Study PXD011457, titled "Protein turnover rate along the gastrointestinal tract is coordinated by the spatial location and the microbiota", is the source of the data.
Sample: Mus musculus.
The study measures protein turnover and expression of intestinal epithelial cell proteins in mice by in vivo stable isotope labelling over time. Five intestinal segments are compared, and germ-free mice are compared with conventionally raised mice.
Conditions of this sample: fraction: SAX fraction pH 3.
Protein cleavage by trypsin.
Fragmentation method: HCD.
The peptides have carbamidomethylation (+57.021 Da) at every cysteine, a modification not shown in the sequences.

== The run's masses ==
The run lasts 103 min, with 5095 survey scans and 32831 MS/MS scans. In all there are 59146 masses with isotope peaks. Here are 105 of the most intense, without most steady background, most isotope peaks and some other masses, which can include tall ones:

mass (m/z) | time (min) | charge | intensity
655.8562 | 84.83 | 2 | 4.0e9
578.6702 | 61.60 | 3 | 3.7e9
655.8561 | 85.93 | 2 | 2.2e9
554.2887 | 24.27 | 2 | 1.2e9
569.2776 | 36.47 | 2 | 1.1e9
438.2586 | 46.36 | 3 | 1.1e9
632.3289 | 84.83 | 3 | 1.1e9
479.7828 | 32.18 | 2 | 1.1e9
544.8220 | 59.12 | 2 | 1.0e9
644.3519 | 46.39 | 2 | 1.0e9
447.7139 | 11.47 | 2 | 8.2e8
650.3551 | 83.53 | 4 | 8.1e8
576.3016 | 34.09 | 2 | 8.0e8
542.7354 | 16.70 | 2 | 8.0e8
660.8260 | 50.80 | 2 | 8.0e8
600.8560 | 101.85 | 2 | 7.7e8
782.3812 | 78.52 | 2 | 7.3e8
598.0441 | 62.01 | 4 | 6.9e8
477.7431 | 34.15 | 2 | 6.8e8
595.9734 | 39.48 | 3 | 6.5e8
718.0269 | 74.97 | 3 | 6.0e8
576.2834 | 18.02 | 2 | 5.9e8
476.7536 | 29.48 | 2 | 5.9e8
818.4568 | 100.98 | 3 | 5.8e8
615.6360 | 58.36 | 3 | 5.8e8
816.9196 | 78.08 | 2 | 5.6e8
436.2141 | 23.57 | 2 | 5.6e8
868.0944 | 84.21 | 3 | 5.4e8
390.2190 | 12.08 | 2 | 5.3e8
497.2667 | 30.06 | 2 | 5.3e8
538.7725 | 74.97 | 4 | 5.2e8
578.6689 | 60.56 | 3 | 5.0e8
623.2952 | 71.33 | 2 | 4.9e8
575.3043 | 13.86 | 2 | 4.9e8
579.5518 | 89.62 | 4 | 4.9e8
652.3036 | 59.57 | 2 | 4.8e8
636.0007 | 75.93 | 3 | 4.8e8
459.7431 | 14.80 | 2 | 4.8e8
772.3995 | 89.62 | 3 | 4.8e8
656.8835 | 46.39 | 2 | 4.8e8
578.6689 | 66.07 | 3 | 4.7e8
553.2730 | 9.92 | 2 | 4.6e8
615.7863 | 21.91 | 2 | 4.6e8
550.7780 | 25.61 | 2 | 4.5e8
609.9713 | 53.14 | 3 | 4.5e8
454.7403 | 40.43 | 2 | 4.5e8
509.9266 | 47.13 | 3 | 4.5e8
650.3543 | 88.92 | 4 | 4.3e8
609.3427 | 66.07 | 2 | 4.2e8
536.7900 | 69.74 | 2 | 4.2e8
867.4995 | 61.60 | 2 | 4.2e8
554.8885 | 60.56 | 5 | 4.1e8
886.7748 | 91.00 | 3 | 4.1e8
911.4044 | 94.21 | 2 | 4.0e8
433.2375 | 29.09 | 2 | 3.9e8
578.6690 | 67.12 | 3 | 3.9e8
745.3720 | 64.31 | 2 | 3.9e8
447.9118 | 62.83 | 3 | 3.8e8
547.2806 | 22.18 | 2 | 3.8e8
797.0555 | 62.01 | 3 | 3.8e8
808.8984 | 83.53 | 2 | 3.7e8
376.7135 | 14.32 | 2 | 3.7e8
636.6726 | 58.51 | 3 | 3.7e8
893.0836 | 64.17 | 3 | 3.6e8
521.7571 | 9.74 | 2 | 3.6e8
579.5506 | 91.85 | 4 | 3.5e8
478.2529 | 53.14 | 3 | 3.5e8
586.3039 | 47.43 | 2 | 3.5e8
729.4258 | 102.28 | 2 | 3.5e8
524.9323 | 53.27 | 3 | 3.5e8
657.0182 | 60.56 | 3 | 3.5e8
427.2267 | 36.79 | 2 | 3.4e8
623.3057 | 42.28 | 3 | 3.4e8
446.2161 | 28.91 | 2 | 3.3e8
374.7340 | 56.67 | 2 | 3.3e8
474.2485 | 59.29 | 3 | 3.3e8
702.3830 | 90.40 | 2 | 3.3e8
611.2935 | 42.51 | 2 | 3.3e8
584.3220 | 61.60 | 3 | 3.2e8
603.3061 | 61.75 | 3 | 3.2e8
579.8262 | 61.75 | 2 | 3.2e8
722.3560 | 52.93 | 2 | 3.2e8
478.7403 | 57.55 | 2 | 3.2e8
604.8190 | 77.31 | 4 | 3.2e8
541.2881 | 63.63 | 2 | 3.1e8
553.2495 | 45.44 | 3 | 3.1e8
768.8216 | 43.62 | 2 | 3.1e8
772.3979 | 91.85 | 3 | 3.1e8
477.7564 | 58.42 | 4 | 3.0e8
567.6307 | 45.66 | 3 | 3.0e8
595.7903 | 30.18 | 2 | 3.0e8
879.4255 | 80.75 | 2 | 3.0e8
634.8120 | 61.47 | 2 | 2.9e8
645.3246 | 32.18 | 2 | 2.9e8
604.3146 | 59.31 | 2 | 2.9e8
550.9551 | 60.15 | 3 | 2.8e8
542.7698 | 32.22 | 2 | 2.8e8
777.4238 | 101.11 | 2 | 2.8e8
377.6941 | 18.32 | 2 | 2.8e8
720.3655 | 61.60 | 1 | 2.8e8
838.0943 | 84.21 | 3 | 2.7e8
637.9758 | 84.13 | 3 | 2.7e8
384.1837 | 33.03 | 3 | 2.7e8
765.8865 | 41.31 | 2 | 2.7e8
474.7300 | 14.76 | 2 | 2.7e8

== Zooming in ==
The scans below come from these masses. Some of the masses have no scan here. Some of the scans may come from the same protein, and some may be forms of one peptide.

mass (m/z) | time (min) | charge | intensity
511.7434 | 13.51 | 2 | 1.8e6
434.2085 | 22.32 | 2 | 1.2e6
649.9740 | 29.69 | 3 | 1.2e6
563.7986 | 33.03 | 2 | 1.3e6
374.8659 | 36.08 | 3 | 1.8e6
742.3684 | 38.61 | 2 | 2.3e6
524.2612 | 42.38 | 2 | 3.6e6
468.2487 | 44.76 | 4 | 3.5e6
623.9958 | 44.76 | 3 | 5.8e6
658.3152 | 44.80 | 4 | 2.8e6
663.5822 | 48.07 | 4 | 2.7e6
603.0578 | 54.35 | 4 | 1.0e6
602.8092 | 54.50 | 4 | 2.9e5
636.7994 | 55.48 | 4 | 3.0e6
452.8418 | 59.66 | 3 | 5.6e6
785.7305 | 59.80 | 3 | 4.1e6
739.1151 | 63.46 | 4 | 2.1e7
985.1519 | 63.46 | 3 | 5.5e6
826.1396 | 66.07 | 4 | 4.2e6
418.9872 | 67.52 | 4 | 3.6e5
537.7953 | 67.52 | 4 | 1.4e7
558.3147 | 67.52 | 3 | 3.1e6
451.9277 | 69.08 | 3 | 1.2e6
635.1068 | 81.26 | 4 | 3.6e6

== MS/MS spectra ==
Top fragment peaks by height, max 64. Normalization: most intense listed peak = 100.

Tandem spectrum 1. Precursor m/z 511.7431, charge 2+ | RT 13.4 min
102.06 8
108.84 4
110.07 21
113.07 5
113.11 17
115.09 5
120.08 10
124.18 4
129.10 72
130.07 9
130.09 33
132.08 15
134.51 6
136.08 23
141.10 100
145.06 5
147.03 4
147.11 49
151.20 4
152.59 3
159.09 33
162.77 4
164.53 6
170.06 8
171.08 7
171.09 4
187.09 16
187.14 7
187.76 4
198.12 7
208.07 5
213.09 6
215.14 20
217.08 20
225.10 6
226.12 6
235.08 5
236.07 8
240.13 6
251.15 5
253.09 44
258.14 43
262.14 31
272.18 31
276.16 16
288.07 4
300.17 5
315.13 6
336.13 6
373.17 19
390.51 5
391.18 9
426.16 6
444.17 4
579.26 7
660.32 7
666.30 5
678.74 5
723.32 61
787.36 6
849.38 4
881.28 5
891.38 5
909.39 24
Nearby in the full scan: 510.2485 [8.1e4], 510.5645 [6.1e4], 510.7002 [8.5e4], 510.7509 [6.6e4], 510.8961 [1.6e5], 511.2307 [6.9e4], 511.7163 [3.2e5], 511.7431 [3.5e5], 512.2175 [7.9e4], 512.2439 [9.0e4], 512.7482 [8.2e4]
Matches: {"IWGSSTEDK": 0.99}
Marked peaks:
m/z 102.06: Imm-E
m/z 129.10: y1-18
m/z 130.09: y1-17
m/z 147.11: y1
m/z 159.09: Imm-W
m/z 262.14: y2
m/z 272.18: a2
m/z 300.17: b2
m/z 373.17: y3-18
m/z 391.18: y3
m/z 579.26: y5
m/z 666.30: y6
m/z 723.32: y7
m/z 891.38: y8-18
m/z 909.39: y8

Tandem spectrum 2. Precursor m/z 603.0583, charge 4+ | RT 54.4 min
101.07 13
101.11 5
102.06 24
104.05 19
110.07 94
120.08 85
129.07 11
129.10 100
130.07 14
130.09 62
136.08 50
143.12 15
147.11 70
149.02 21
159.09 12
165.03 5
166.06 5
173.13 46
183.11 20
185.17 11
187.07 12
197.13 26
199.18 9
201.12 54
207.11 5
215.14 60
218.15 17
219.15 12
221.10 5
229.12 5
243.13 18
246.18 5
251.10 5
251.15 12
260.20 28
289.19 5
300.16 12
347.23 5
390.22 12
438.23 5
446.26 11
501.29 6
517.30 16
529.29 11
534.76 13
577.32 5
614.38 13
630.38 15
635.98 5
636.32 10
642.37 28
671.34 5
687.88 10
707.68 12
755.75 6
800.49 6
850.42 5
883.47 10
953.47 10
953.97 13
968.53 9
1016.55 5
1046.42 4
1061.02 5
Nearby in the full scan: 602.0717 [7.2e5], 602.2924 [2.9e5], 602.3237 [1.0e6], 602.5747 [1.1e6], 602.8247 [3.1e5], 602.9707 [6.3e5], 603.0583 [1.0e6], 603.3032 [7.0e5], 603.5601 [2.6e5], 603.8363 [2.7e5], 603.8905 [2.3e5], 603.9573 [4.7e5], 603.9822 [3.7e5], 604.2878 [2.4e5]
Matches: {"RSWVLHECLERVPENVDAAK via the M+1 peak": 0.75, "RSWVLHECLERVPEN[Deamidated]VDAAK": 0.15}
Marked peaks, assuming the first:
m/z 101.11: Imm-K
m/z 102.06: Imm-E
m/z 110.07: Imm-H
m/z 129.10: y1-18
m/z 130.09: y1-17
m/z 147.11: y1
m/z 159.09: Imm-W
m/z 201.12: y2-17
m/z 218.15: y2
m/z 289.19: y3
m/z 390.22: b6^2
m/z 501.29: a4
m/z 529.29: b4
m/z 534.76: b8^2
m/z 614.38: a5
m/z 635.98: b15^3
m/z 636.32: b15^3 iso1
m/z 642.37: b5
m/z 953.47: b15^2
m/z 953.97: b15^2 iso1

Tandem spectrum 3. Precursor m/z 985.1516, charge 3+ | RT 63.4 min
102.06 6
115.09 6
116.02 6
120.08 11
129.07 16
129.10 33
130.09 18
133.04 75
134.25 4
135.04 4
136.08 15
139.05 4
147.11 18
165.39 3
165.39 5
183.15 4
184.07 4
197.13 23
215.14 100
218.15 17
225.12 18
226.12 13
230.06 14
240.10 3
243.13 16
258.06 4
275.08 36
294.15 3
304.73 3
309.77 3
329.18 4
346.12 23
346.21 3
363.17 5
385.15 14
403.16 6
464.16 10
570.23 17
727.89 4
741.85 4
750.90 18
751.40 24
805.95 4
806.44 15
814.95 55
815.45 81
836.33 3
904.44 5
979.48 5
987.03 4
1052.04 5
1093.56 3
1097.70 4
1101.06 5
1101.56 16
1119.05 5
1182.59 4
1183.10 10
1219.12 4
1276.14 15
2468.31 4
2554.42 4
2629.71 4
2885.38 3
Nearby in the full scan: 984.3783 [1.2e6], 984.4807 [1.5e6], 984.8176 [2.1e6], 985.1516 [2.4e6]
Matches: {"EICNAYTELNDPVRQRQLFEEQAK via the M+2 peak": 0.80, "EICNAYTELN[Deamidated]DPVRQRQLFEEQAK via the M+1 peak": 0.05}
Marked peaks, assuming the first:
m/z 102.06: a1
m/z 120.08: Imm-F
m/z 129.10: y1-18
m/z 130.09: y1-17
m/z 133.04: Imm-C(cam)
m/z 136.08: Imm-Y
m/z 147.11: y1
m/z 215.14: a2
m/z 218.15: y2
m/z 225.12: b2-18
m/z 243.13: b2
m/z 329.18: y3-17
m/z 346.12: internal CNA
m/z 346.21: y3
m/z 385.15: b3-18
m/z 403.16: b3
m/z 570.23: b5-18
m/z 805.95: y13-18^2
m/z 806.44: y13-17^2
m/z 814.95: y13^2
m/z 815.45: y13^2 iso1

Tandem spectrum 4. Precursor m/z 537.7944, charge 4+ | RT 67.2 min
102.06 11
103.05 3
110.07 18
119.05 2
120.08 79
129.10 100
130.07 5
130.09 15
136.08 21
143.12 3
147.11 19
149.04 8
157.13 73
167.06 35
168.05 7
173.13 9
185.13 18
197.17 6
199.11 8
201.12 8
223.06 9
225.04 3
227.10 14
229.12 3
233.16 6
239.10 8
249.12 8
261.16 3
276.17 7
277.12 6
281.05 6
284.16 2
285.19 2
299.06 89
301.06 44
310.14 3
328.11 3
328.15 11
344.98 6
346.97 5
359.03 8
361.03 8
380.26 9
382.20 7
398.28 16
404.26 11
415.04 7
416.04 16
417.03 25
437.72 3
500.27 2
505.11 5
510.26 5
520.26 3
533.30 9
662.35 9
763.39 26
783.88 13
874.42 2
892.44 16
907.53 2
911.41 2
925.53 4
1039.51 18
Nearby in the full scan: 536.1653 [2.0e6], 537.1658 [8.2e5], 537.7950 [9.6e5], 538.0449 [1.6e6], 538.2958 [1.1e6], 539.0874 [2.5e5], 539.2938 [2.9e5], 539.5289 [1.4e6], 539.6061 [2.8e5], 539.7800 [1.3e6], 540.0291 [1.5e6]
Matches: {"ALGVKLPETSLFETEETRK": 0.99}
Marked peaks:
m/z 102.06: Imm-E
m/z 120.08: Imm-F
m/z 129.10: y1-18
m/z 130.09: y1-17
m/z 147.11: y1
m/z 157.13: a2
m/z 185.13: b2
m/z 285.19: internal GVK
m/z 310.14: internal PET-18
m/z 328.15: internal PET
m/z 382.20: y6^2
m/z 398.28: internal LGVK
m/z 404.26: y3
m/z 437.72: y7-18^2
m/z 520.26: y8^2
m/z 533.30: y4
m/z 662.35: y5
m/z 763.39: y6
m/z 783.88: y13^2
m/z 874.42: y7-18
m/z 892.44: y7
m/z 1039.51: y8

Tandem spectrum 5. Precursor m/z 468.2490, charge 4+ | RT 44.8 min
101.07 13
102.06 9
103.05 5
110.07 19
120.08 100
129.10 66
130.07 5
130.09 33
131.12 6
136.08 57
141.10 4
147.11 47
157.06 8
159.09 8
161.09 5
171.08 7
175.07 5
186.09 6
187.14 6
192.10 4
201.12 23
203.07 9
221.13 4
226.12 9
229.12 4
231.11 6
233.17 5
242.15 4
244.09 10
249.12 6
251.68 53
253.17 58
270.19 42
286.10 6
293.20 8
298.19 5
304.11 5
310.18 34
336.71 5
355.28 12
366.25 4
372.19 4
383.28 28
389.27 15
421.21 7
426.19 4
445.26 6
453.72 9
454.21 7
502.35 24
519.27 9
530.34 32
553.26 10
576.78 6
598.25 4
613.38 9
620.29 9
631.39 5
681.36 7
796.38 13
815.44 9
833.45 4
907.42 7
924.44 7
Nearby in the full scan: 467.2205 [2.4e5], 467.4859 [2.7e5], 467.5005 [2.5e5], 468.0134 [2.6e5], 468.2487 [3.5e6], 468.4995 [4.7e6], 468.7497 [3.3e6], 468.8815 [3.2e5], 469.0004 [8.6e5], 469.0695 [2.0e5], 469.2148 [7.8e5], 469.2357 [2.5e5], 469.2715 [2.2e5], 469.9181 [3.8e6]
Matches: {"IRLFTSDLQDKNEYK": 0.99}
Marked peaks:
m/z 101.07: Imm-Q
m/z 102.06: Imm-E
m/z 120.08: Imm-F
m/z 129.10: y1-18
m/z 130.09: y1-17
m/z 136.08: Imm-Y
m/z 147.11: y1
m/z 175.07: internal SD-28
m/z 201.12: internal DL-28
m/z 203.07: internal SD
m/z 221.13: internal FT-28
m/z 229.12: internal DL
m/z 231.11: internal FT-18
m/z 242.15: internal LQ
m/z 244.09: internal QD
m/z 249.12: internal FT
m/z 253.17: b2-17
m/z 270.19: b2
m/z 286.10: internal TSD-18
m/z 304.11: internal TSD
m/z 310.18: y2
m/z 355.28: a3
m/z 366.25: b3-17
m/z 372.19: internal QDK
m/z 383.28: b3
m/z 421.21: y3-18
m/z 453.72: y7-18^2
m/z 454.21: y7-17^2
m/z 502.35: a4
m/z 519.27: y8^2
m/z 530.34: b4
m/z 553.26: y4
m/z 576.78: y9^2
m/z 613.38: b5-18
m/z 620.29: y10^2
m/z 631.39: b5
m/z 681.36: y5
m/z 796.38: y6
m/z 815.44: b7-18
m/z 833.45: b7
m/z 907.42: y7-17
m/z 924.44: y7

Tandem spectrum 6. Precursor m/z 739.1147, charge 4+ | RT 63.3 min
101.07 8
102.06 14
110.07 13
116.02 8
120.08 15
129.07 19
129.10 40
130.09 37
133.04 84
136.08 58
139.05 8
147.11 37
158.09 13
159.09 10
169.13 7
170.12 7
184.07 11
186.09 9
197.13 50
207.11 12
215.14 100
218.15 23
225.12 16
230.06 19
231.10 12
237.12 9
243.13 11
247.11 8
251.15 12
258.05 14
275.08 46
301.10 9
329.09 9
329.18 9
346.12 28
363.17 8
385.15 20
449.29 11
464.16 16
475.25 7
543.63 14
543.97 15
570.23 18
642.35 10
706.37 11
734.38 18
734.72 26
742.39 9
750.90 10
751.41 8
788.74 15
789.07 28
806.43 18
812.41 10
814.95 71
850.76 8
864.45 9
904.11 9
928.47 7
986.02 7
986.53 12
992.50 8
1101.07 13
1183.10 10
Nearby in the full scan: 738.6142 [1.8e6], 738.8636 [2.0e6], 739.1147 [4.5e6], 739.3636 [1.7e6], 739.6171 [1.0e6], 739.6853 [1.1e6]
Matches: {"EICNAYTELNDPVRQRQLFEEQAK via the M+2 peak": 0.90}
Marked peaks:
m/z 101.07: Imm-Q
m/z 102.06: a1
m/z 120.08: Imm-F
m/z 129.10: y1-18
m/z 130.09: y1-17
m/z 133.04: Imm-C(cam)
m/z 136.08: Imm-Y
m/z 147.11: y1
m/z 158.09: internal NA-28
m/z 169.13: internal PV-28
m/z 186.09: internal NA
m/z 197.13: internal PV
m/z 215.14: a2
m/z 218.15: y2
m/z 225.12: b2-18
m/z 231.10: internal TE
m/z 243.13: b2
m/z 275.08: internal CN
m/z 329.18: y3-17
m/z 346.12: internal CNA
m/z 385.15: b3-18
m/z 475.25: y4
m/z 543.63: y13^3
m/z 543.97: y13^3 iso1
m/z 570.23: b5-18
m/z 734.38: y18^3
m/z 734.72: y18^3 iso1
m/z 788.74: y19^3
m/z 789.07: y19^3 iso1
m/z 806.43: y13-17^2
m/z 812.41: y20^3
m/z 814.95: y13^2
m/z 864.45: y7
m/z 986.02: y16^2
m/z 986.53: y16^2 iso1
m/z 992.50: y8
m/z 1101.07: y18^2

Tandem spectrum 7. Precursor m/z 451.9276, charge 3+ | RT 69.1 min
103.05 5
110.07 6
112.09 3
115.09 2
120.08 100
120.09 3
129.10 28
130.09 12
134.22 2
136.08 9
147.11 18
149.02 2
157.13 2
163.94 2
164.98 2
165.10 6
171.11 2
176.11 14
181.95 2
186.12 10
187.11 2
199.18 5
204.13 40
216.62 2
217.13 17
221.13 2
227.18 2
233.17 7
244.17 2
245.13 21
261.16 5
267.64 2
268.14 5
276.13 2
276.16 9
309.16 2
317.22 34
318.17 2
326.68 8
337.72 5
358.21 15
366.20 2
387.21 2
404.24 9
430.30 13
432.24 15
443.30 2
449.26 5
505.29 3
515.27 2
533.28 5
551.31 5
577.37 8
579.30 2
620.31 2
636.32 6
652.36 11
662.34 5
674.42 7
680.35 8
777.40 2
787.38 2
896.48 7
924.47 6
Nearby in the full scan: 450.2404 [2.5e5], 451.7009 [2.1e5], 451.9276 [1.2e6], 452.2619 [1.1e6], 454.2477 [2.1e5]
Matches: {"FQRFTPFILGK": 0.99}
Marked peaks:
m/z 112.09: Imm-R-17
m/z 120.08: Imm-F
m/z 129.10: y1-18
m/z 130.09: y1-17
m/z 147.11: y1
m/z 171.11: internal LG
m/z 186.12: y2-18
m/z 187.11: y2-17
m/z 199.18: internal IL-28
m/z 204.13: y2
m/z 216.62: b3^2
m/z 217.13: internal PF-28
m/z 227.18: internal IL
m/z 233.17: internal FI-28
m/z 245.13: internal PF
m/z 261.16: internal FI
m/z 276.13: b2
m/z 317.22: y3
m/z 337.72: y6^2
m/z 358.21: internal PFI
m/z 404.24: a3
m/z 430.30: y4
m/z 432.24: b3
m/z 533.28: internal QRFT
m/z 551.31: a4
m/z 577.37: y5
m/z 579.30: b4
m/z 652.36: a5
m/z 662.34: b5-18
m/z 674.42: y6
m/z 680.35: b5
m/z 777.40: b6
m/z 896.48: a7
m/z 924.47: b7

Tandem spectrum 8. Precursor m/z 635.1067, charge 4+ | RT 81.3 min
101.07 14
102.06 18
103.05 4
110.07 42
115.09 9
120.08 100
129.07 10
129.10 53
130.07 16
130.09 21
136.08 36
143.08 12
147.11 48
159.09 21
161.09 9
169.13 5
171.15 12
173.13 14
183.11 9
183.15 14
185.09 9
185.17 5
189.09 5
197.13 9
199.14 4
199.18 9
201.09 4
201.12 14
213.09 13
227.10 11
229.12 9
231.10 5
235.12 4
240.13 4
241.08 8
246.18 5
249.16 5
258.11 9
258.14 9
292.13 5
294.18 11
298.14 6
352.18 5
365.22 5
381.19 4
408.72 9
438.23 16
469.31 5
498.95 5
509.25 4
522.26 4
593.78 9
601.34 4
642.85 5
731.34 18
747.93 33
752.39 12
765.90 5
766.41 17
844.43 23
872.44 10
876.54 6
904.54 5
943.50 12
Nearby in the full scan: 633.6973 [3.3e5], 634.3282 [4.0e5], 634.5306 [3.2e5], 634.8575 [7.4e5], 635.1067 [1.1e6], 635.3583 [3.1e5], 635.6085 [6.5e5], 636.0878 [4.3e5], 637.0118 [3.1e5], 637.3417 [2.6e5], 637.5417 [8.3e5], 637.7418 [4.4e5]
Matches: {"DGPPHQVLVVPLHSRISLPEAFK via the M+1 peak": 0.90}
Marked peaks:
m/z 101.07: Imm-Q
m/z 102.06: Imm-E
m/z 110.07: Imm-H
m/z 120.08: Imm-F
m/z 129.10: y1-18
m/z 130.09: y1-17
m/z 147.11: y1
m/z 183.11: y3^2
m/z 294.18: y2
m/z 298.14: internal PEA
m/z 365.22: y3
m/z 498.95: y13^3
m/z 642.85: y11^2
m/z 731.34: b7
m/z 747.93: y13^2
m/z 844.43: b8
m/z 943.50: b9

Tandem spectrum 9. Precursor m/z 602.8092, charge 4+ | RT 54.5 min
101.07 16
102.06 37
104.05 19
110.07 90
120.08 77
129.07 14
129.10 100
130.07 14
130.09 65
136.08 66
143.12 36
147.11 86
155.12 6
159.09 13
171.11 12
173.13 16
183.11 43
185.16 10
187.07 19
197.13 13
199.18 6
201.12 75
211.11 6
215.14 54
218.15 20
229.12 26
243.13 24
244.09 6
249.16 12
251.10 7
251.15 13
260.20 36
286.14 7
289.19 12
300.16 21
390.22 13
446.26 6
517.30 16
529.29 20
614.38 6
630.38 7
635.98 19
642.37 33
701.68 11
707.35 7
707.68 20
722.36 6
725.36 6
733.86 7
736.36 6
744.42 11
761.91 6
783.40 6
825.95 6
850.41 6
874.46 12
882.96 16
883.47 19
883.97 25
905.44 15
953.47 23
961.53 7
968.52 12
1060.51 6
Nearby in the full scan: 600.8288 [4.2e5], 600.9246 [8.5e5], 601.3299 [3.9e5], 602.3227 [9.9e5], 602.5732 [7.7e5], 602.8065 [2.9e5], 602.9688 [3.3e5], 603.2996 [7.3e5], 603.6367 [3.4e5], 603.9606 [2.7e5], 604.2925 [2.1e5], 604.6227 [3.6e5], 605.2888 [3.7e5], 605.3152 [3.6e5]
Matches: {"RSWVLHECLERVPENVDAAK": 0.99}
Marked peaks:
m/z 102.06: Imm-E
m/z 110.07: Imm-H
m/z 129.10: y1-18
m/z 130.09: y1-17
m/z 147.11: y1
m/z 159.09: Imm-W
m/z 201.12: y2-17
m/z 218.15: y2
m/z 286.14: internal VDA
m/z 289.19: y3
m/z 390.22: b6^2
m/z 529.29: b4
m/z 614.38: a5
m/z 635.98: b15^3
m/z 642.37: b5
m/z 707.35: b17^3
m/z 725.36: b11-17^2
m/z 733.86: b11^2
m/z 783.40: b12^2
m/z 953.47: b15^2
m/z 1060.51: b17^2

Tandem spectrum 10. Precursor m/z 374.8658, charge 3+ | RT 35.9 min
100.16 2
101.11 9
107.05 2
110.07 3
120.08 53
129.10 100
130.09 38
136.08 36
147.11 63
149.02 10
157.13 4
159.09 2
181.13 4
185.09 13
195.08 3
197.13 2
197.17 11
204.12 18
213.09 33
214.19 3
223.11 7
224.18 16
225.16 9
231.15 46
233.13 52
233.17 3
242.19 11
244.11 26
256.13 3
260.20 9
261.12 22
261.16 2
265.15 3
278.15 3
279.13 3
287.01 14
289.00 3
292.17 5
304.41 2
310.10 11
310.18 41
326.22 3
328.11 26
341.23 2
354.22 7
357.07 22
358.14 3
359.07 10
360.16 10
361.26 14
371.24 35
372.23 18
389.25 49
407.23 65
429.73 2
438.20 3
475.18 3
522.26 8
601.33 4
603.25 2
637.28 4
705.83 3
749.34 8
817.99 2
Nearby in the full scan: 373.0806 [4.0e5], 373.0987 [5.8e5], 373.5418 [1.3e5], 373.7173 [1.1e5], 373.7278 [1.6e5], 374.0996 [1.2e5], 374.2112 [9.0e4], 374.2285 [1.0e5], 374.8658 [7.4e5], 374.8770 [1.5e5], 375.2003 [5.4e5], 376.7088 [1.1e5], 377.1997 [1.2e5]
Matches: {"KLFPDDPYK": 0.99}
Marked peaks:
m/z 101.11: a1
m/z 120.08: Imm-F
m/z 129.10: y1-18
m/z 130.09: y1-17
m/z 136.08: Imm-Y
m/z 147.11: y1
m/z 185.09: internal PD-28
m/z 204.12: y3^2
m/z 213.09: internal PD
m/z 214.19: a2
m/z 224.18: b2-18
m/z 225.16: b2-17
m/z 233.13: internal PY-28
m/z 233.17: internal LF-28
m/z 242.19: b2
m/z 261.12: internal PY
m/z 261.16: internal LF
m/z 292.17: b5-18^2
m/z 310.18: y2
m/z 328.11: internal PDD
m/z 360.16: internal FPD
m/z 361.26: a3
m/z 371.24: b3-18
m/z 372.23: b3-17
m/z 389.25: b3
m/z 407.23: y3
m/z 475.18: internal FPDD
m/z 522.26: y4
m/z 601.33: b5
m/z 637.28: y5

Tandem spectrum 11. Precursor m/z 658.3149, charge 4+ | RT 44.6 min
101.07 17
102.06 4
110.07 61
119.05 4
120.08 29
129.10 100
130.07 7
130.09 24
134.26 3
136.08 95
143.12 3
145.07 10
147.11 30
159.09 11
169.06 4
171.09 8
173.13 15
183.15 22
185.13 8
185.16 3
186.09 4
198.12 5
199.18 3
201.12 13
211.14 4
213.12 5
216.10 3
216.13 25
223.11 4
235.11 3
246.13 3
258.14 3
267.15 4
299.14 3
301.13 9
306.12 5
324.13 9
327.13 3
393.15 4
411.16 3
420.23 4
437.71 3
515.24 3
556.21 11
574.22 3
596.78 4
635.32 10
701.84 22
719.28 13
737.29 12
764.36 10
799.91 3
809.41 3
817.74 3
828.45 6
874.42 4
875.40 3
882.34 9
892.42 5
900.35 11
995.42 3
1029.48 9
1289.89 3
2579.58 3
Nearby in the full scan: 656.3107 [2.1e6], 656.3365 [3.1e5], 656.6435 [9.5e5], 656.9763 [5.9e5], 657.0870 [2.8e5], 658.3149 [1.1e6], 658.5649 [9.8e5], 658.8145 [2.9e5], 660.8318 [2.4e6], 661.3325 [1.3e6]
Matches: {"EGHSYYYISKPIYHQESQCLK": 0.99}
Marked peaks:
m/z 101.07: Imm-Q
m/z 102.06: a1
m/z 110.07: Imm-H
m/z 129.10: y1-18
m/z 130.09: y1-17
m/z 136.08: Imm-Y
m/z 147.11: y1
m/z 169.06: b2-18
m/z 173.13: internal IS-28
m/z 183.15: internal PI-28
m/z 198.12: internal SK-18
m/z 201.12: internal IS
m/z 211.14: internal PI
m/z 216.10: internal SQ
m/z 216.13: internal SK
m/z 299.14: internal YY-28
m/z 301.13: internal YH
m/z 306.12: b3-18
m/z 324.13: b3
m/z 327.13: internal YY
m/z 393.15: b4-18
m/z 411.16: b4
m/z 420.23: y3
m/z 437.71: y7-18^2
m/z 515.24: y8^2
m/z 556.21: b5-18
m/z 574.22: b5
m/z 596.78: y9^2
m/z 635.32: y5
m/z 701.84: y11^2
m/z 719.28: b6-18
m/z 737.29: b6
m/z 764.36: y6
m/z 809.41: y13^2
m/z 874.42: y7-18
m/z 875.40: y7-17
m/z 882.34: b7-18
m/z 892.42: y7
m/z 900.35: b7
m/z 995.42: b8-18
m/z 1029.48: y8

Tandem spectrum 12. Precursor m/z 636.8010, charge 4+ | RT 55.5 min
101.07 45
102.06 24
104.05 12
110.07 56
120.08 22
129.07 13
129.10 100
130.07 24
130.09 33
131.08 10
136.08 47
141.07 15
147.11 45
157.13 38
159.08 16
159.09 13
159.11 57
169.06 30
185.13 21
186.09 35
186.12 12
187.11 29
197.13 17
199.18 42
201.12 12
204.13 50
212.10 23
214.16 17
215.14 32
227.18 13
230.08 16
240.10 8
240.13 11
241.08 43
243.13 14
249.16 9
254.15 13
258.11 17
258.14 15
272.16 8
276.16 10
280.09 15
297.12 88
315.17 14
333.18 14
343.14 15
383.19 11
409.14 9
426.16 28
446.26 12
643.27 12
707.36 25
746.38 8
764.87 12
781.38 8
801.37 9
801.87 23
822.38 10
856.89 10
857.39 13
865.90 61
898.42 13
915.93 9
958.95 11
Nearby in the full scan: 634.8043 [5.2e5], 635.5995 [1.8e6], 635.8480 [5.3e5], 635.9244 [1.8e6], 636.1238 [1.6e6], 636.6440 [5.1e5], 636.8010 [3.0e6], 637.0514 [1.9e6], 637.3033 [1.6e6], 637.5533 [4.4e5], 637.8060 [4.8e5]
Matches: {"EGQELASVSDDHTCRIWNLEGK": 0.90}
Marked peaks:
m/z 101.07: Imm-Q
m/z 102.06: a1
m/z 110.07: Imm-H
m/z 129.10: y1-18
m/z 130.09: y1-17
m/z 147.11: y1
m/z 157.13: internal LA-28
m/z 159.08: a2
m/z 159.09: Imm-W
m/z 169.06: b2-18
m/z 185.13: internal LA
m/z 186.09: internal GQ
m/z 186.12: y2-18
m/z 187.11: y2-17
m/z 204.13: y2
m/z 215.14: internal EL-28
m/z 240.10: internal QE-18
m/z 240.13: internal ASV-18
m/z 243.13: internal EL
m/z 254.15: internal LAS-18
m/z 258.11: internal QE
m/z 258.14: internal ASV
m/z 272.16: internal LAS
m/z 297.12: b3-18
m/z 315.17: y3-18
m/z 333.18: y3
m/z 426.16: b4-18
m/z 446.26: y4
m/z 707.36: y11^2
m/z 746.38: y6
m/z 764.87: y12^2
m/z 822.38: y13^2
m/z 856.89: y14-18^2
m/z 857.39: y14-17^2
m/z 865.90: y14^2
m/z 958.95: y16^2

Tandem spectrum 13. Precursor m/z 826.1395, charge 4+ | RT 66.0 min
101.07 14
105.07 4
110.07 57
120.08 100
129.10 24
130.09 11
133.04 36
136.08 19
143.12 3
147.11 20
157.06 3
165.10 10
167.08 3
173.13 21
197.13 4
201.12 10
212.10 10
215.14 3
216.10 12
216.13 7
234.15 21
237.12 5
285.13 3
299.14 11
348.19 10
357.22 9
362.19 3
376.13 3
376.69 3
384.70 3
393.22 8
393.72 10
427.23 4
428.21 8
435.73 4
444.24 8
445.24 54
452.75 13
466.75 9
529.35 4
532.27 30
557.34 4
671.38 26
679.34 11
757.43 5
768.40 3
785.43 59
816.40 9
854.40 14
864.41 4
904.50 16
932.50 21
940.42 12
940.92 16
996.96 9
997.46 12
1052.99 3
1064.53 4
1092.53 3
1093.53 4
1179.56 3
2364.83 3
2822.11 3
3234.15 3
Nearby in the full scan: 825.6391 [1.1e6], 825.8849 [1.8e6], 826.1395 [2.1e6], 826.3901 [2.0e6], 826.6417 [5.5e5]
Matches: {"SLRSLNNFCSQIGDDRPISYCHFSPNSK via the M+2 peak": 0.98}
Marked peaks:
m/z 101.07: Imm-Q
m/z 110.07: Imm-H
m/z 120.08: Imm-F
m/z 129.10: y1-18
m/z 130.09: y1-17
m/z 133.04: Imm-C(cam)
m/z 136.08: Imm-Y
m/z 147.11: y1
m/z 173.13: a2
m/z 201.12: b2
m/z 212.10: internal PN
m/z 216.10: internal SQ
m/z 216.13: y2-18
m/z 234.15: y2
m/z 285.13: internal HF
m/z 299.14: internal SPN
m/z 348.19: y3
m/z 357.22: b3
m/z 376.13: internal CSQ
m/z 384.70: b7-17^2
m/z 393.22: b7^2
m/z 393.72: b7^2 iso1
m/z 427.23: b4-17
m/z 428.21: y4-17
m/z 445.24: y4
m/z 466.75: b8^2
m/z 529.35: a5
m/z 532.27: y5
m/z 557.34: b5
m/z 671.38: b6
m/z 679.34: y6
m/z 757.43: a7
m/z 768.40: b7-17
m/z 785.43: b7
m/z 816.40: y7
m/z 854.40: b15^2
m/z 904.50: a8
m/z 932.50: b8
m/z 940.42: y16^2
m/z 940.92: y16^2 iso1
m/z 996.96: y17^2
m/z 997.46: y17^2 iso1
m/z 1064.53: a9
m/z 1092.53: b9
m/z 1093.53: b9 iso1
m/z 1179.56: b10

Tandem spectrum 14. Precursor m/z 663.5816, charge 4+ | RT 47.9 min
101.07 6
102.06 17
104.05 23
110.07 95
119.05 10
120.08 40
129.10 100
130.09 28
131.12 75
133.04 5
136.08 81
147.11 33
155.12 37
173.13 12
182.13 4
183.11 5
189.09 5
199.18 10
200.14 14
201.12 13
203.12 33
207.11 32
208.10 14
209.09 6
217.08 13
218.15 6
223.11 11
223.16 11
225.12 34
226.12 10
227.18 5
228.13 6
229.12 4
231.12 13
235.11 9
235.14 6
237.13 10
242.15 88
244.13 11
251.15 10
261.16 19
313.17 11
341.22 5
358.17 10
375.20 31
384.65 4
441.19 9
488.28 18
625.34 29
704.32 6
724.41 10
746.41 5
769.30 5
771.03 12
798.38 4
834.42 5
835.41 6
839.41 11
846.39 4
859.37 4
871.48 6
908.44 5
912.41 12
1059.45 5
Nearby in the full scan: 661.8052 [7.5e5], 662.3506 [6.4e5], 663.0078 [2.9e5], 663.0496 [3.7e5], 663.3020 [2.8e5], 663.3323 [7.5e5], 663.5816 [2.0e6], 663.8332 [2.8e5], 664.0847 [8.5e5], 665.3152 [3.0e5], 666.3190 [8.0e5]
Matches: {"LQVMANSRNYKSEEEFVHINNK via the M+1 peak": 0.85}
Marked peaks:
m/z 101.07: Imm-Q
m/z 102.06: Imm-E
m/z 104.05: Imm-M
m/z 110.07: Imm-H
m/z 120.08: Imm-F
m/z 129.10: y1-18
m/z 130.09: y1-17
m/z 136.08: Imm-Y
m/z 147.11: y1
m/z 189.09: internal SE-28
m/z 200.14: internal QV-28
m/z 203.12: internal VM-28
m/z 217.08: internal SE
m/z 223.16: internal HI-28
m/z 225.12: b2-17
m/z 228.13: internal QV
m/z 231.12: internal VM
m/z 237.13: internal VH
m/z 242.15: b2
m/z 244.13: y2-17
m/z 251.15: internal HI
m/z 261.16: y2
m/z 313.17: y5^2
m/z 341.22: b3
m/z 358.17: y3-17
m/z 375.20: y3
m/z 488.28: y4
m/z 625.34: y5
m/z 724.41: y6
m/z 835.41: b21^3
m/z 871.48: y7

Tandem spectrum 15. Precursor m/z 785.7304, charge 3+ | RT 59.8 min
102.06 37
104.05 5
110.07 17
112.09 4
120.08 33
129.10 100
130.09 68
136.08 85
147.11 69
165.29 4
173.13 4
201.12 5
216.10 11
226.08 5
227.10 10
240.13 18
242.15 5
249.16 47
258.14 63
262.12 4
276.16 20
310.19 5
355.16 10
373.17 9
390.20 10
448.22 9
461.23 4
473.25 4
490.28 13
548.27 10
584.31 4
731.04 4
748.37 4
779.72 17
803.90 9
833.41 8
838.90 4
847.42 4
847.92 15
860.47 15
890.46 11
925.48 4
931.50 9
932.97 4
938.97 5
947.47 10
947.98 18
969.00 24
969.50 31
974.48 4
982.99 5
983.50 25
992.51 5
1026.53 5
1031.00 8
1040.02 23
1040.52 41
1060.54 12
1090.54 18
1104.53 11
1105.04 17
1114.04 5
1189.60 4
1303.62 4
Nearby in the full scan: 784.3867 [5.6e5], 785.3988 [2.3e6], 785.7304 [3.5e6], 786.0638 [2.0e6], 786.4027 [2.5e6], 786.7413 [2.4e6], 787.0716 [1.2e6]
Matches: {"YLGRIQEAEENFRSISANEK via the M+1 peak": 0.99}
Marked peaks:
m/z 102.06: Imm-E
m/z 112.09: Imm-R-17
m/z 120.08: Imm-F
m/z 129.10: y1-18
m/z 130.09: y1-17
m/z 136.08: Imm-Y
m/z 147.11: y1
m/z 173.13: internal SI-28
m/z 201.12: internal SI
m/z 242.15: internal IQ
m/z 249.16: a2
m/z 258.14: y2-18
m/z 262.12: internal NF
m/z 276.16: y2
m/z 373.17: y3-17
m/z 390.20: y3
m/z 461.23: y4
m/z 473.25: b4-17
m/z 490.28: b4
m/z 548.27: y5
m/z 731.04: y19^3
m/z 779.72: parent-17^3
m/z 803.90: b13^2
m/z 838.90: b14-17^2
m/z 847.42: b14^2
m/z 847.92: b14^2 iso1
m/z 860.47: b7
m/z 931.50: b8
m/z 938.97: b16-17^2
m/z 947.47: b16^2
m/z 947.98: b16^2 iso1
m/z 974.48: b17-17^2
m/z 982.99: b17^2
m/z 983.50: b17^2 iso1
m/z 1040.02: b18^2
m/z 1040.52: b18^2 iso1
m/z 1060.54: b9
m/z 1104.53: b19^2
m/z 1105.04: b19^2 iso1
m/z 1189.60: b10
m/z 1303.62: b11

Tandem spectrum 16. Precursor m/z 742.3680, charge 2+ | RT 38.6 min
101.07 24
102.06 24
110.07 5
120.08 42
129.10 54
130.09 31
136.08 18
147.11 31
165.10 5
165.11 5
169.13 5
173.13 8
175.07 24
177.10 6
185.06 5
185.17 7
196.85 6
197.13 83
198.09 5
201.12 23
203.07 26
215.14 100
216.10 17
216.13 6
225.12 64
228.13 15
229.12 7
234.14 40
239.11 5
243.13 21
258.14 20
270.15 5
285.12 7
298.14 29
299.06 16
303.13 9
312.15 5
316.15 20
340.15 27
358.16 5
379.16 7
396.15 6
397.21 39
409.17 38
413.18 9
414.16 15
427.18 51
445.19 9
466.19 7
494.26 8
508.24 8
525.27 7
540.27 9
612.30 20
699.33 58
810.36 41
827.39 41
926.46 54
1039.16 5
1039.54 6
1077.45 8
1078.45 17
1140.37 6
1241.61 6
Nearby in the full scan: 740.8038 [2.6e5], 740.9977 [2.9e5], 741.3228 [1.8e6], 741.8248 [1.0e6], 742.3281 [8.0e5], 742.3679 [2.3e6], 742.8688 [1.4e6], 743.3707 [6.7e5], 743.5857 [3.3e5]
Matches: {"ELDSLVQSSQYSK": 0.99}
Marked peaks:
m/z 101.07: Imm-Q
m/z 102.06: a1
m/z 129.10: y1-18
m/z 130.09: y1-17
m/z 136.08: Imm-Y
m/z 147.11: y1
m/z 173.13: internal SL-28
m/z 175.07: internal SS
m/z 185.06: internal DS-18
m/z 198.09: internal QS-18
m/z 201.12: internal SL
m/z 203.07: internal DS
m/z 215.14: a2
m/z 216.10: internal QS
m/z 216.13: y2-18
m/z 225.12: b2-18
m/z 228.13: internal VQ
m/z 229.12: internal LD
m/z 234.14: y2
m/z 243.13: b2
m/z 285.12: internal QSS-18
m/z 298.14: internal LDS-18
m/z 303.13: internal QSS
m/z 316.15: internal LDS
m/z 340.15: b3-18
m/z 358.16: b3
m/z 379.16: internal SQY
m/z 397.21: y3
m/z 427.18: b4-18
m/z 445.19: b4
m/z 466.19: internal SSQY
m/z 508.24: y4-17
m/z 525.27: y4
m/z 540.27: b5-18
m/z 612.30: y5
m/z 699.33: y6
m/z 810.36: y7-17
m/z 827.39: y7
m/z 926.46: y8
m/z 1039.54: y9
m/z 1241.61: y11

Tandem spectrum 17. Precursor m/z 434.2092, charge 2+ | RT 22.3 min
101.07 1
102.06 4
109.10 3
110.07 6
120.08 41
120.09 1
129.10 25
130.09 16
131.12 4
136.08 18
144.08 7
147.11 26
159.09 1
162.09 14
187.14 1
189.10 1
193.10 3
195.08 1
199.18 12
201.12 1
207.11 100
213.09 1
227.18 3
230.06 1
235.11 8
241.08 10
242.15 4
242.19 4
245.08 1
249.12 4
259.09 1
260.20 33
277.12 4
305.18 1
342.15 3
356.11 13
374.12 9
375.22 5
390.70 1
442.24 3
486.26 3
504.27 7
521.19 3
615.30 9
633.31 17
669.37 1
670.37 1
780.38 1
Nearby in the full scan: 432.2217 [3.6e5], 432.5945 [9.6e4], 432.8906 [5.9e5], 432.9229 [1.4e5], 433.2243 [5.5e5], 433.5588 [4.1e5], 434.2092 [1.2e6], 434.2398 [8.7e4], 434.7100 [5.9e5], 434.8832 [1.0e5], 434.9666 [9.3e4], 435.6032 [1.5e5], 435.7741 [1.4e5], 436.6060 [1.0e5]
Matches: {"SFEEDLK": 0.99}
Marked peaks:
m/z 102.06: Imm-E
m/z 120.08: Imm-F
m/z 129.10: y1-18
m/z 130.09: y1-17
m/z 147.11: y1
m/z 207.11: a2
m/z 235.11: b2
m/z 241.08: internal EE-18
m/z 242.19: y2-18
m/z 245.08: internal ED
m/z 249.12: internal FE-28
m/z 259.09: internal EE
m/z 260.20: y2
m/z 277.12: internal FE
m/z 356.11: internal EED-18
m/z 374.12: internal EED
m/z 375.22: y3
m/z 486.26: y4-18
m/z 504.27: y4
m/z 521.19: internal FEED
m/z 615.30: y5-18
m/z 633.31: y5
m/z 780.38: y6

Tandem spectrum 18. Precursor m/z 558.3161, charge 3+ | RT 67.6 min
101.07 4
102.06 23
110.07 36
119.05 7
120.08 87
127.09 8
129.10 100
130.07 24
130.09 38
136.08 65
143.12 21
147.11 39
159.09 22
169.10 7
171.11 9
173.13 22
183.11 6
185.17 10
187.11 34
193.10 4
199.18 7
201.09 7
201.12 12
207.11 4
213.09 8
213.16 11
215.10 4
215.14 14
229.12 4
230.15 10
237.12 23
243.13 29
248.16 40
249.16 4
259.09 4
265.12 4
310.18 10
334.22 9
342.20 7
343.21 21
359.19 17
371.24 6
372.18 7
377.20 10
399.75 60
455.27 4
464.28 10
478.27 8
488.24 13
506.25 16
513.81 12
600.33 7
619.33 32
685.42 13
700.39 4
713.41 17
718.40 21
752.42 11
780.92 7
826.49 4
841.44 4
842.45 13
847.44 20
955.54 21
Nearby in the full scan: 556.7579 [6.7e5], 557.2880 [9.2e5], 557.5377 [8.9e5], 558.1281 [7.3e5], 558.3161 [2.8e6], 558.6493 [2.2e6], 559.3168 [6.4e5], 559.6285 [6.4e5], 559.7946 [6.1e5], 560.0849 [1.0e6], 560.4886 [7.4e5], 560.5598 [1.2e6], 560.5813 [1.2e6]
Matches: {"IKREWLEVLEETK": 0.99}
Marked peaks:
m/z 102.06: Imm-E
m/z 129.10: y1-18
m/z 130.09: y1-17
m/z 147.11: y1
m/z 159.09: Imm-W
m/z 230.15: y2-18
m/z 248.16: y2
m/z 342.20: internal LEV
m/z 359.19: y3-18
m/z 372.18: internal LEE
m/z 377.20: y3
m/z 478.27: b7^2
m/z 488.24: y4-18
m/z 506.25: y4
m/z 600.33: internal KREW
m/z 619.33: y5
m/z 685.42: a5
m/z 700.39: y6-18
m/z 713.41: b5
m/z 718.40: y6
m/z 826.49: b6
m/z 847.44: y7
m/z 955.54: b7

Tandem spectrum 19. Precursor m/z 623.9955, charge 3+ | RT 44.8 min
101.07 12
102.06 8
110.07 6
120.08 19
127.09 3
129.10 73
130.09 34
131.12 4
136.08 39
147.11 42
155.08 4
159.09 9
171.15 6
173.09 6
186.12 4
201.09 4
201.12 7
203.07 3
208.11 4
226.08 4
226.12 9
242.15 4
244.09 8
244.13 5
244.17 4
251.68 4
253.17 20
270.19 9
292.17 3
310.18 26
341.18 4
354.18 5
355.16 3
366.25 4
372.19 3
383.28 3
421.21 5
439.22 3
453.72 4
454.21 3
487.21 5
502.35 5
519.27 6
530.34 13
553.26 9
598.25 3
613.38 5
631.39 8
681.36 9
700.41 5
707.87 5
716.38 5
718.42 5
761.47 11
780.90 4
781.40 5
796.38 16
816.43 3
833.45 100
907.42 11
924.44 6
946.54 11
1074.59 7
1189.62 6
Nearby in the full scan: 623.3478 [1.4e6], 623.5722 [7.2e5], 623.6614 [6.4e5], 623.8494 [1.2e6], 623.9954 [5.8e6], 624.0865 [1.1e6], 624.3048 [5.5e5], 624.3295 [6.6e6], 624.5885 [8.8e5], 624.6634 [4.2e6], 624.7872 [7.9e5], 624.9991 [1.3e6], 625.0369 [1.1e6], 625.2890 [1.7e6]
Same neutral mass as scan 5, at another charge and at about the same time. Recurring here: scan 5's b7, y1, y2, y4, y5, y6, y7 and y8^2.
Matches: {"IRLFTSDLQDKNEYK": 0.99}
Marked peaks:
m/z 101.07: Imm-Q
m/z 102.06: Imm-E
m/z 120.08: Imm-F
m/z 127.09: b2-17^2
m/z 129.10: y1-18
m/z 130.09: y1-17
m/z 136.08: Imm-Y
m/z 147.11: y1
m/z 203.07: internal SD
m/z 242.15: internal LQ
m/z 244.09: internal QD
m/z 244.13: internal DK
m/z 253.17: b2-17
m/z 270.19: b2
m/z 292.17: y2-18
m/z 310.18: y2
m/z 341.18: y5^2
m/z 366.25: b3-17
m/z 372.19: internal QDK
m/z 383.28: b3
m/z 421.21: y3-18
m/z 439.22: y3
m/z 453.72: y7-18^2
m/z 454.21: y7-17^2
m/z 487.21: internal DKNE
m/z 502.35: a4
m/z 519.27: y8^2
m/z 530.34: b4
m/z 553.26: y4
m/z 613.38: b5-18
m/z 631.39: b5
m/z 681.36: y5
m/z 700.41: b6-18
m/z 707.87: b12-17^2
m/z 716.38: b12^2
m/z 718.42: b6
m/z 780.90: b13^2
m/z 781.40: b13^2 iso1
m/z 796.38: y6
m/z 816.43: b7-17
m/z 833.45: b7
m/z 907.42: y7-17
m/z 924.44: y7
m/z 946.54: b8
m/z 1074.59: b9
m/z 1189.62: b10

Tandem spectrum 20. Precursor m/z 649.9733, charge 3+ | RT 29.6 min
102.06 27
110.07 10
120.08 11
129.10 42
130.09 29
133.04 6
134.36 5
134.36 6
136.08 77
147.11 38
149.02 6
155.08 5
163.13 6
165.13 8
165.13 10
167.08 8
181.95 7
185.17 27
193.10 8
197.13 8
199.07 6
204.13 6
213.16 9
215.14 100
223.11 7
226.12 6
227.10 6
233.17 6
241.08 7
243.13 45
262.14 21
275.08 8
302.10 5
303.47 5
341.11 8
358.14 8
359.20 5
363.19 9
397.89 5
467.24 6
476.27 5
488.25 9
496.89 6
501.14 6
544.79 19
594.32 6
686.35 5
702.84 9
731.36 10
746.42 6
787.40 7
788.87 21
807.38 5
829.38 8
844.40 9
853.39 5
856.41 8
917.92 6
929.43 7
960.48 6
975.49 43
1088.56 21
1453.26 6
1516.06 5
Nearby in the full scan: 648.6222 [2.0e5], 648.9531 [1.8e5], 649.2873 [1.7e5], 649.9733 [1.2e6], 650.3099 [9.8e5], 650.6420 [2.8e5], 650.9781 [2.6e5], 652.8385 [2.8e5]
Matches: {"LEEDGGCVIGGDRSLQDK": 0.99}
Marked peaks:
m/z 102.06: Imm-E
m/z 129.10: y1-18
m/z 130.09: y1-17
m/z 133.04: Imm-C(cam)
m/z 147.11: y1
m/z 185.17: internal VI-28
m/z 213.16: internal VI
m/z 215.14: a2
m/z 243.13: b2
m/z 262.14: y2
m/z 275.08: internal GGC
m/z 302.10: internal EDG
m/z 488.25: y9^2
m/z 544.79: y10^2
m/z 594.32: y11^2
m/z 702.84: y13^2
m/z 731.36: y14^2
m/z 746.42: y6
m/z 788.87: y15^2
m/z 844.40: y16-18^2
m/z 853.39: y16^2
m/z 917.92: y17^2
m/z 975.49: y9
m/z 1088.56: y10

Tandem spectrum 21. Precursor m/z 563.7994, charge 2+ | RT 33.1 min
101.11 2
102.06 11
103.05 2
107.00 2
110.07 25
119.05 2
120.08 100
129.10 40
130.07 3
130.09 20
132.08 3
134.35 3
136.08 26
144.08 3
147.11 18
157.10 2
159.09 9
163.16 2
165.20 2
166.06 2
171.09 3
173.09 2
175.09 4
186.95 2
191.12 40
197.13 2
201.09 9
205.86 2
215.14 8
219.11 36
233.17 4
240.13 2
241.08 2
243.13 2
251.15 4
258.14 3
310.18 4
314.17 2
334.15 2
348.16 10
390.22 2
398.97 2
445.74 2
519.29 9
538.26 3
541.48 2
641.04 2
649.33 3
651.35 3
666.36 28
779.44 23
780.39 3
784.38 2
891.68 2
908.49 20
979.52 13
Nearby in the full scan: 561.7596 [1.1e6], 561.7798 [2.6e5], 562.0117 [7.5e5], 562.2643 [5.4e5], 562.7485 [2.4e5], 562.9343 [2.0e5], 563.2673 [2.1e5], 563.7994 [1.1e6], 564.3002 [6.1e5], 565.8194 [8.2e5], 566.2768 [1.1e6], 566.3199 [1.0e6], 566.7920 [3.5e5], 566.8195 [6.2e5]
Matches: {"FAELFSREK": 0.99}
Marked peaks:
m/z 101.11: Imm-K
m/z 102.06: Imm-E
m/z 120.08: Imm-F
m/z 129.10: y1-18
m/z 130.09: y1-17
m/z 147.11: y1
m/z 173.09: internal AE-28
m/z 191.12: a2
m/z 201.09: internal AE
m/z 215.14: internal EL-28
m/z 219.11: b2
m/z 243.13: internal EL
m/z 258.14: y2-18
m/z 314.17: internal AEL
m/z 348.16: b3
m/z 445.74: y7-18^2
m/z 519.29: y4
m/z 649.33: y5-17
m/z 666.36: y5
m/z 779.44: y6
m/z 908.49: y7
m/z 979.52: y8

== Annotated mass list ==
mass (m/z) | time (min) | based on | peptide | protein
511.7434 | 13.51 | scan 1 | IWGSSTEDK | Pcif1
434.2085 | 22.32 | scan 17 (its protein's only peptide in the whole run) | SFEEDLK | Dicer1 (rests on one peptide)
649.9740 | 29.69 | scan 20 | LEEDGGCVIGGDRSLQDK | Vcpip1
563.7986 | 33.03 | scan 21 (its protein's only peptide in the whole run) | FAELFSREK | Sipa1l3 (rests on one peptide)
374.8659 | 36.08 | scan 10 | KLFPDDPYK | Gsto1
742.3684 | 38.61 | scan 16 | ELDSLVQSSQYSK | Ttc39a
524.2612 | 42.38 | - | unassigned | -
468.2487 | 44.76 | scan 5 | IRLFTSDLQDKNEYK | Nup37
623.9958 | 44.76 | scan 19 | IRLFTSDLQDKNEYK | Nup37
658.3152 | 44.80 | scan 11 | EGHSYYYISKPIYHQESQCLK | Efna1
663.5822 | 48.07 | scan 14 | LQVMANSRNYKSEEEFVHINNK via the M+1 peak | Kars1
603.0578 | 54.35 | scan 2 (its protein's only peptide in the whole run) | RSWVLHECLERVPENVDAAK via the M+1 peak (uncertain) | Nbas (rests on one peptide)
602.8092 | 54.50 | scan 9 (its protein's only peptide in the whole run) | RSWVLHECLERVPENVDAAK | Nbas (rests on one peptide)
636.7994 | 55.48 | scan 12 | EGQELASVSDDHTCRIWNLEGK | Nup37
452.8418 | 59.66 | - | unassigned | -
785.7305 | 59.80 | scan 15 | YLGRIQEAEENFRSISANEK via the M+1 peak | Ttc39a
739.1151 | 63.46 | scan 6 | EICNAYTELNDPVRQRQLFEEQAK via the M+2 peak | Kars1
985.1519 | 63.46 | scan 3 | EICNAYTELNDPVRQRQLFEEQAK via the M+2 peak (uncertain) | Kars1
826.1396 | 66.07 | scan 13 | SLRSLNNFCSQIGDDRPISYCHFSPNSK via the M+2 peak | Prpf4
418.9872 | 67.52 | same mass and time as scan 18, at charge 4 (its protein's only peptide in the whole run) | IKREWLEVLEETK | Exoc8 (rests on one peptide)
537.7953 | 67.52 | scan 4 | ALGVKLPETSLFETEETRK | Kars1
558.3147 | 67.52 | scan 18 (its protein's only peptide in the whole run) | IKREWLEVLEETK | Exoc8 (rests on one peptide)
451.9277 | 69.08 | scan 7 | FQRFTPFILGK | Efna1
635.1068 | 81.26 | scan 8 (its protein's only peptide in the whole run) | DGPPHQVLVVPLHSRISLPEAFK via the M+1 peak | Tsr1 (rests on one peptide)

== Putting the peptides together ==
- Scans 3, 4, 6 and 14: 3 peptides of Lysine--tRNA ligase (Kars1, Q99MN1). These scans cover residues 152-173, 401-419 and 492-515 of its 595 residues.
- Scans 5, 12 and 19: 2 peptides of Nucleoporin Nup37 (Nup37, Q9CWU9). These scans cover residues 104-118 and 136-157 of its 326 residues.
- Scans 7 and 11: 2 peptides of Ephrin-A1 (Efna1, P52793). These scans cover residues 108-118 and 122-142 of its 205 residues.
- Scans 15 and 16: 2 peptides of Tetratricopeptide repeat protein 39A (Ttc39a, A2ACP1). These scans cover residues 165-177 and 482-501 of its 578 residues.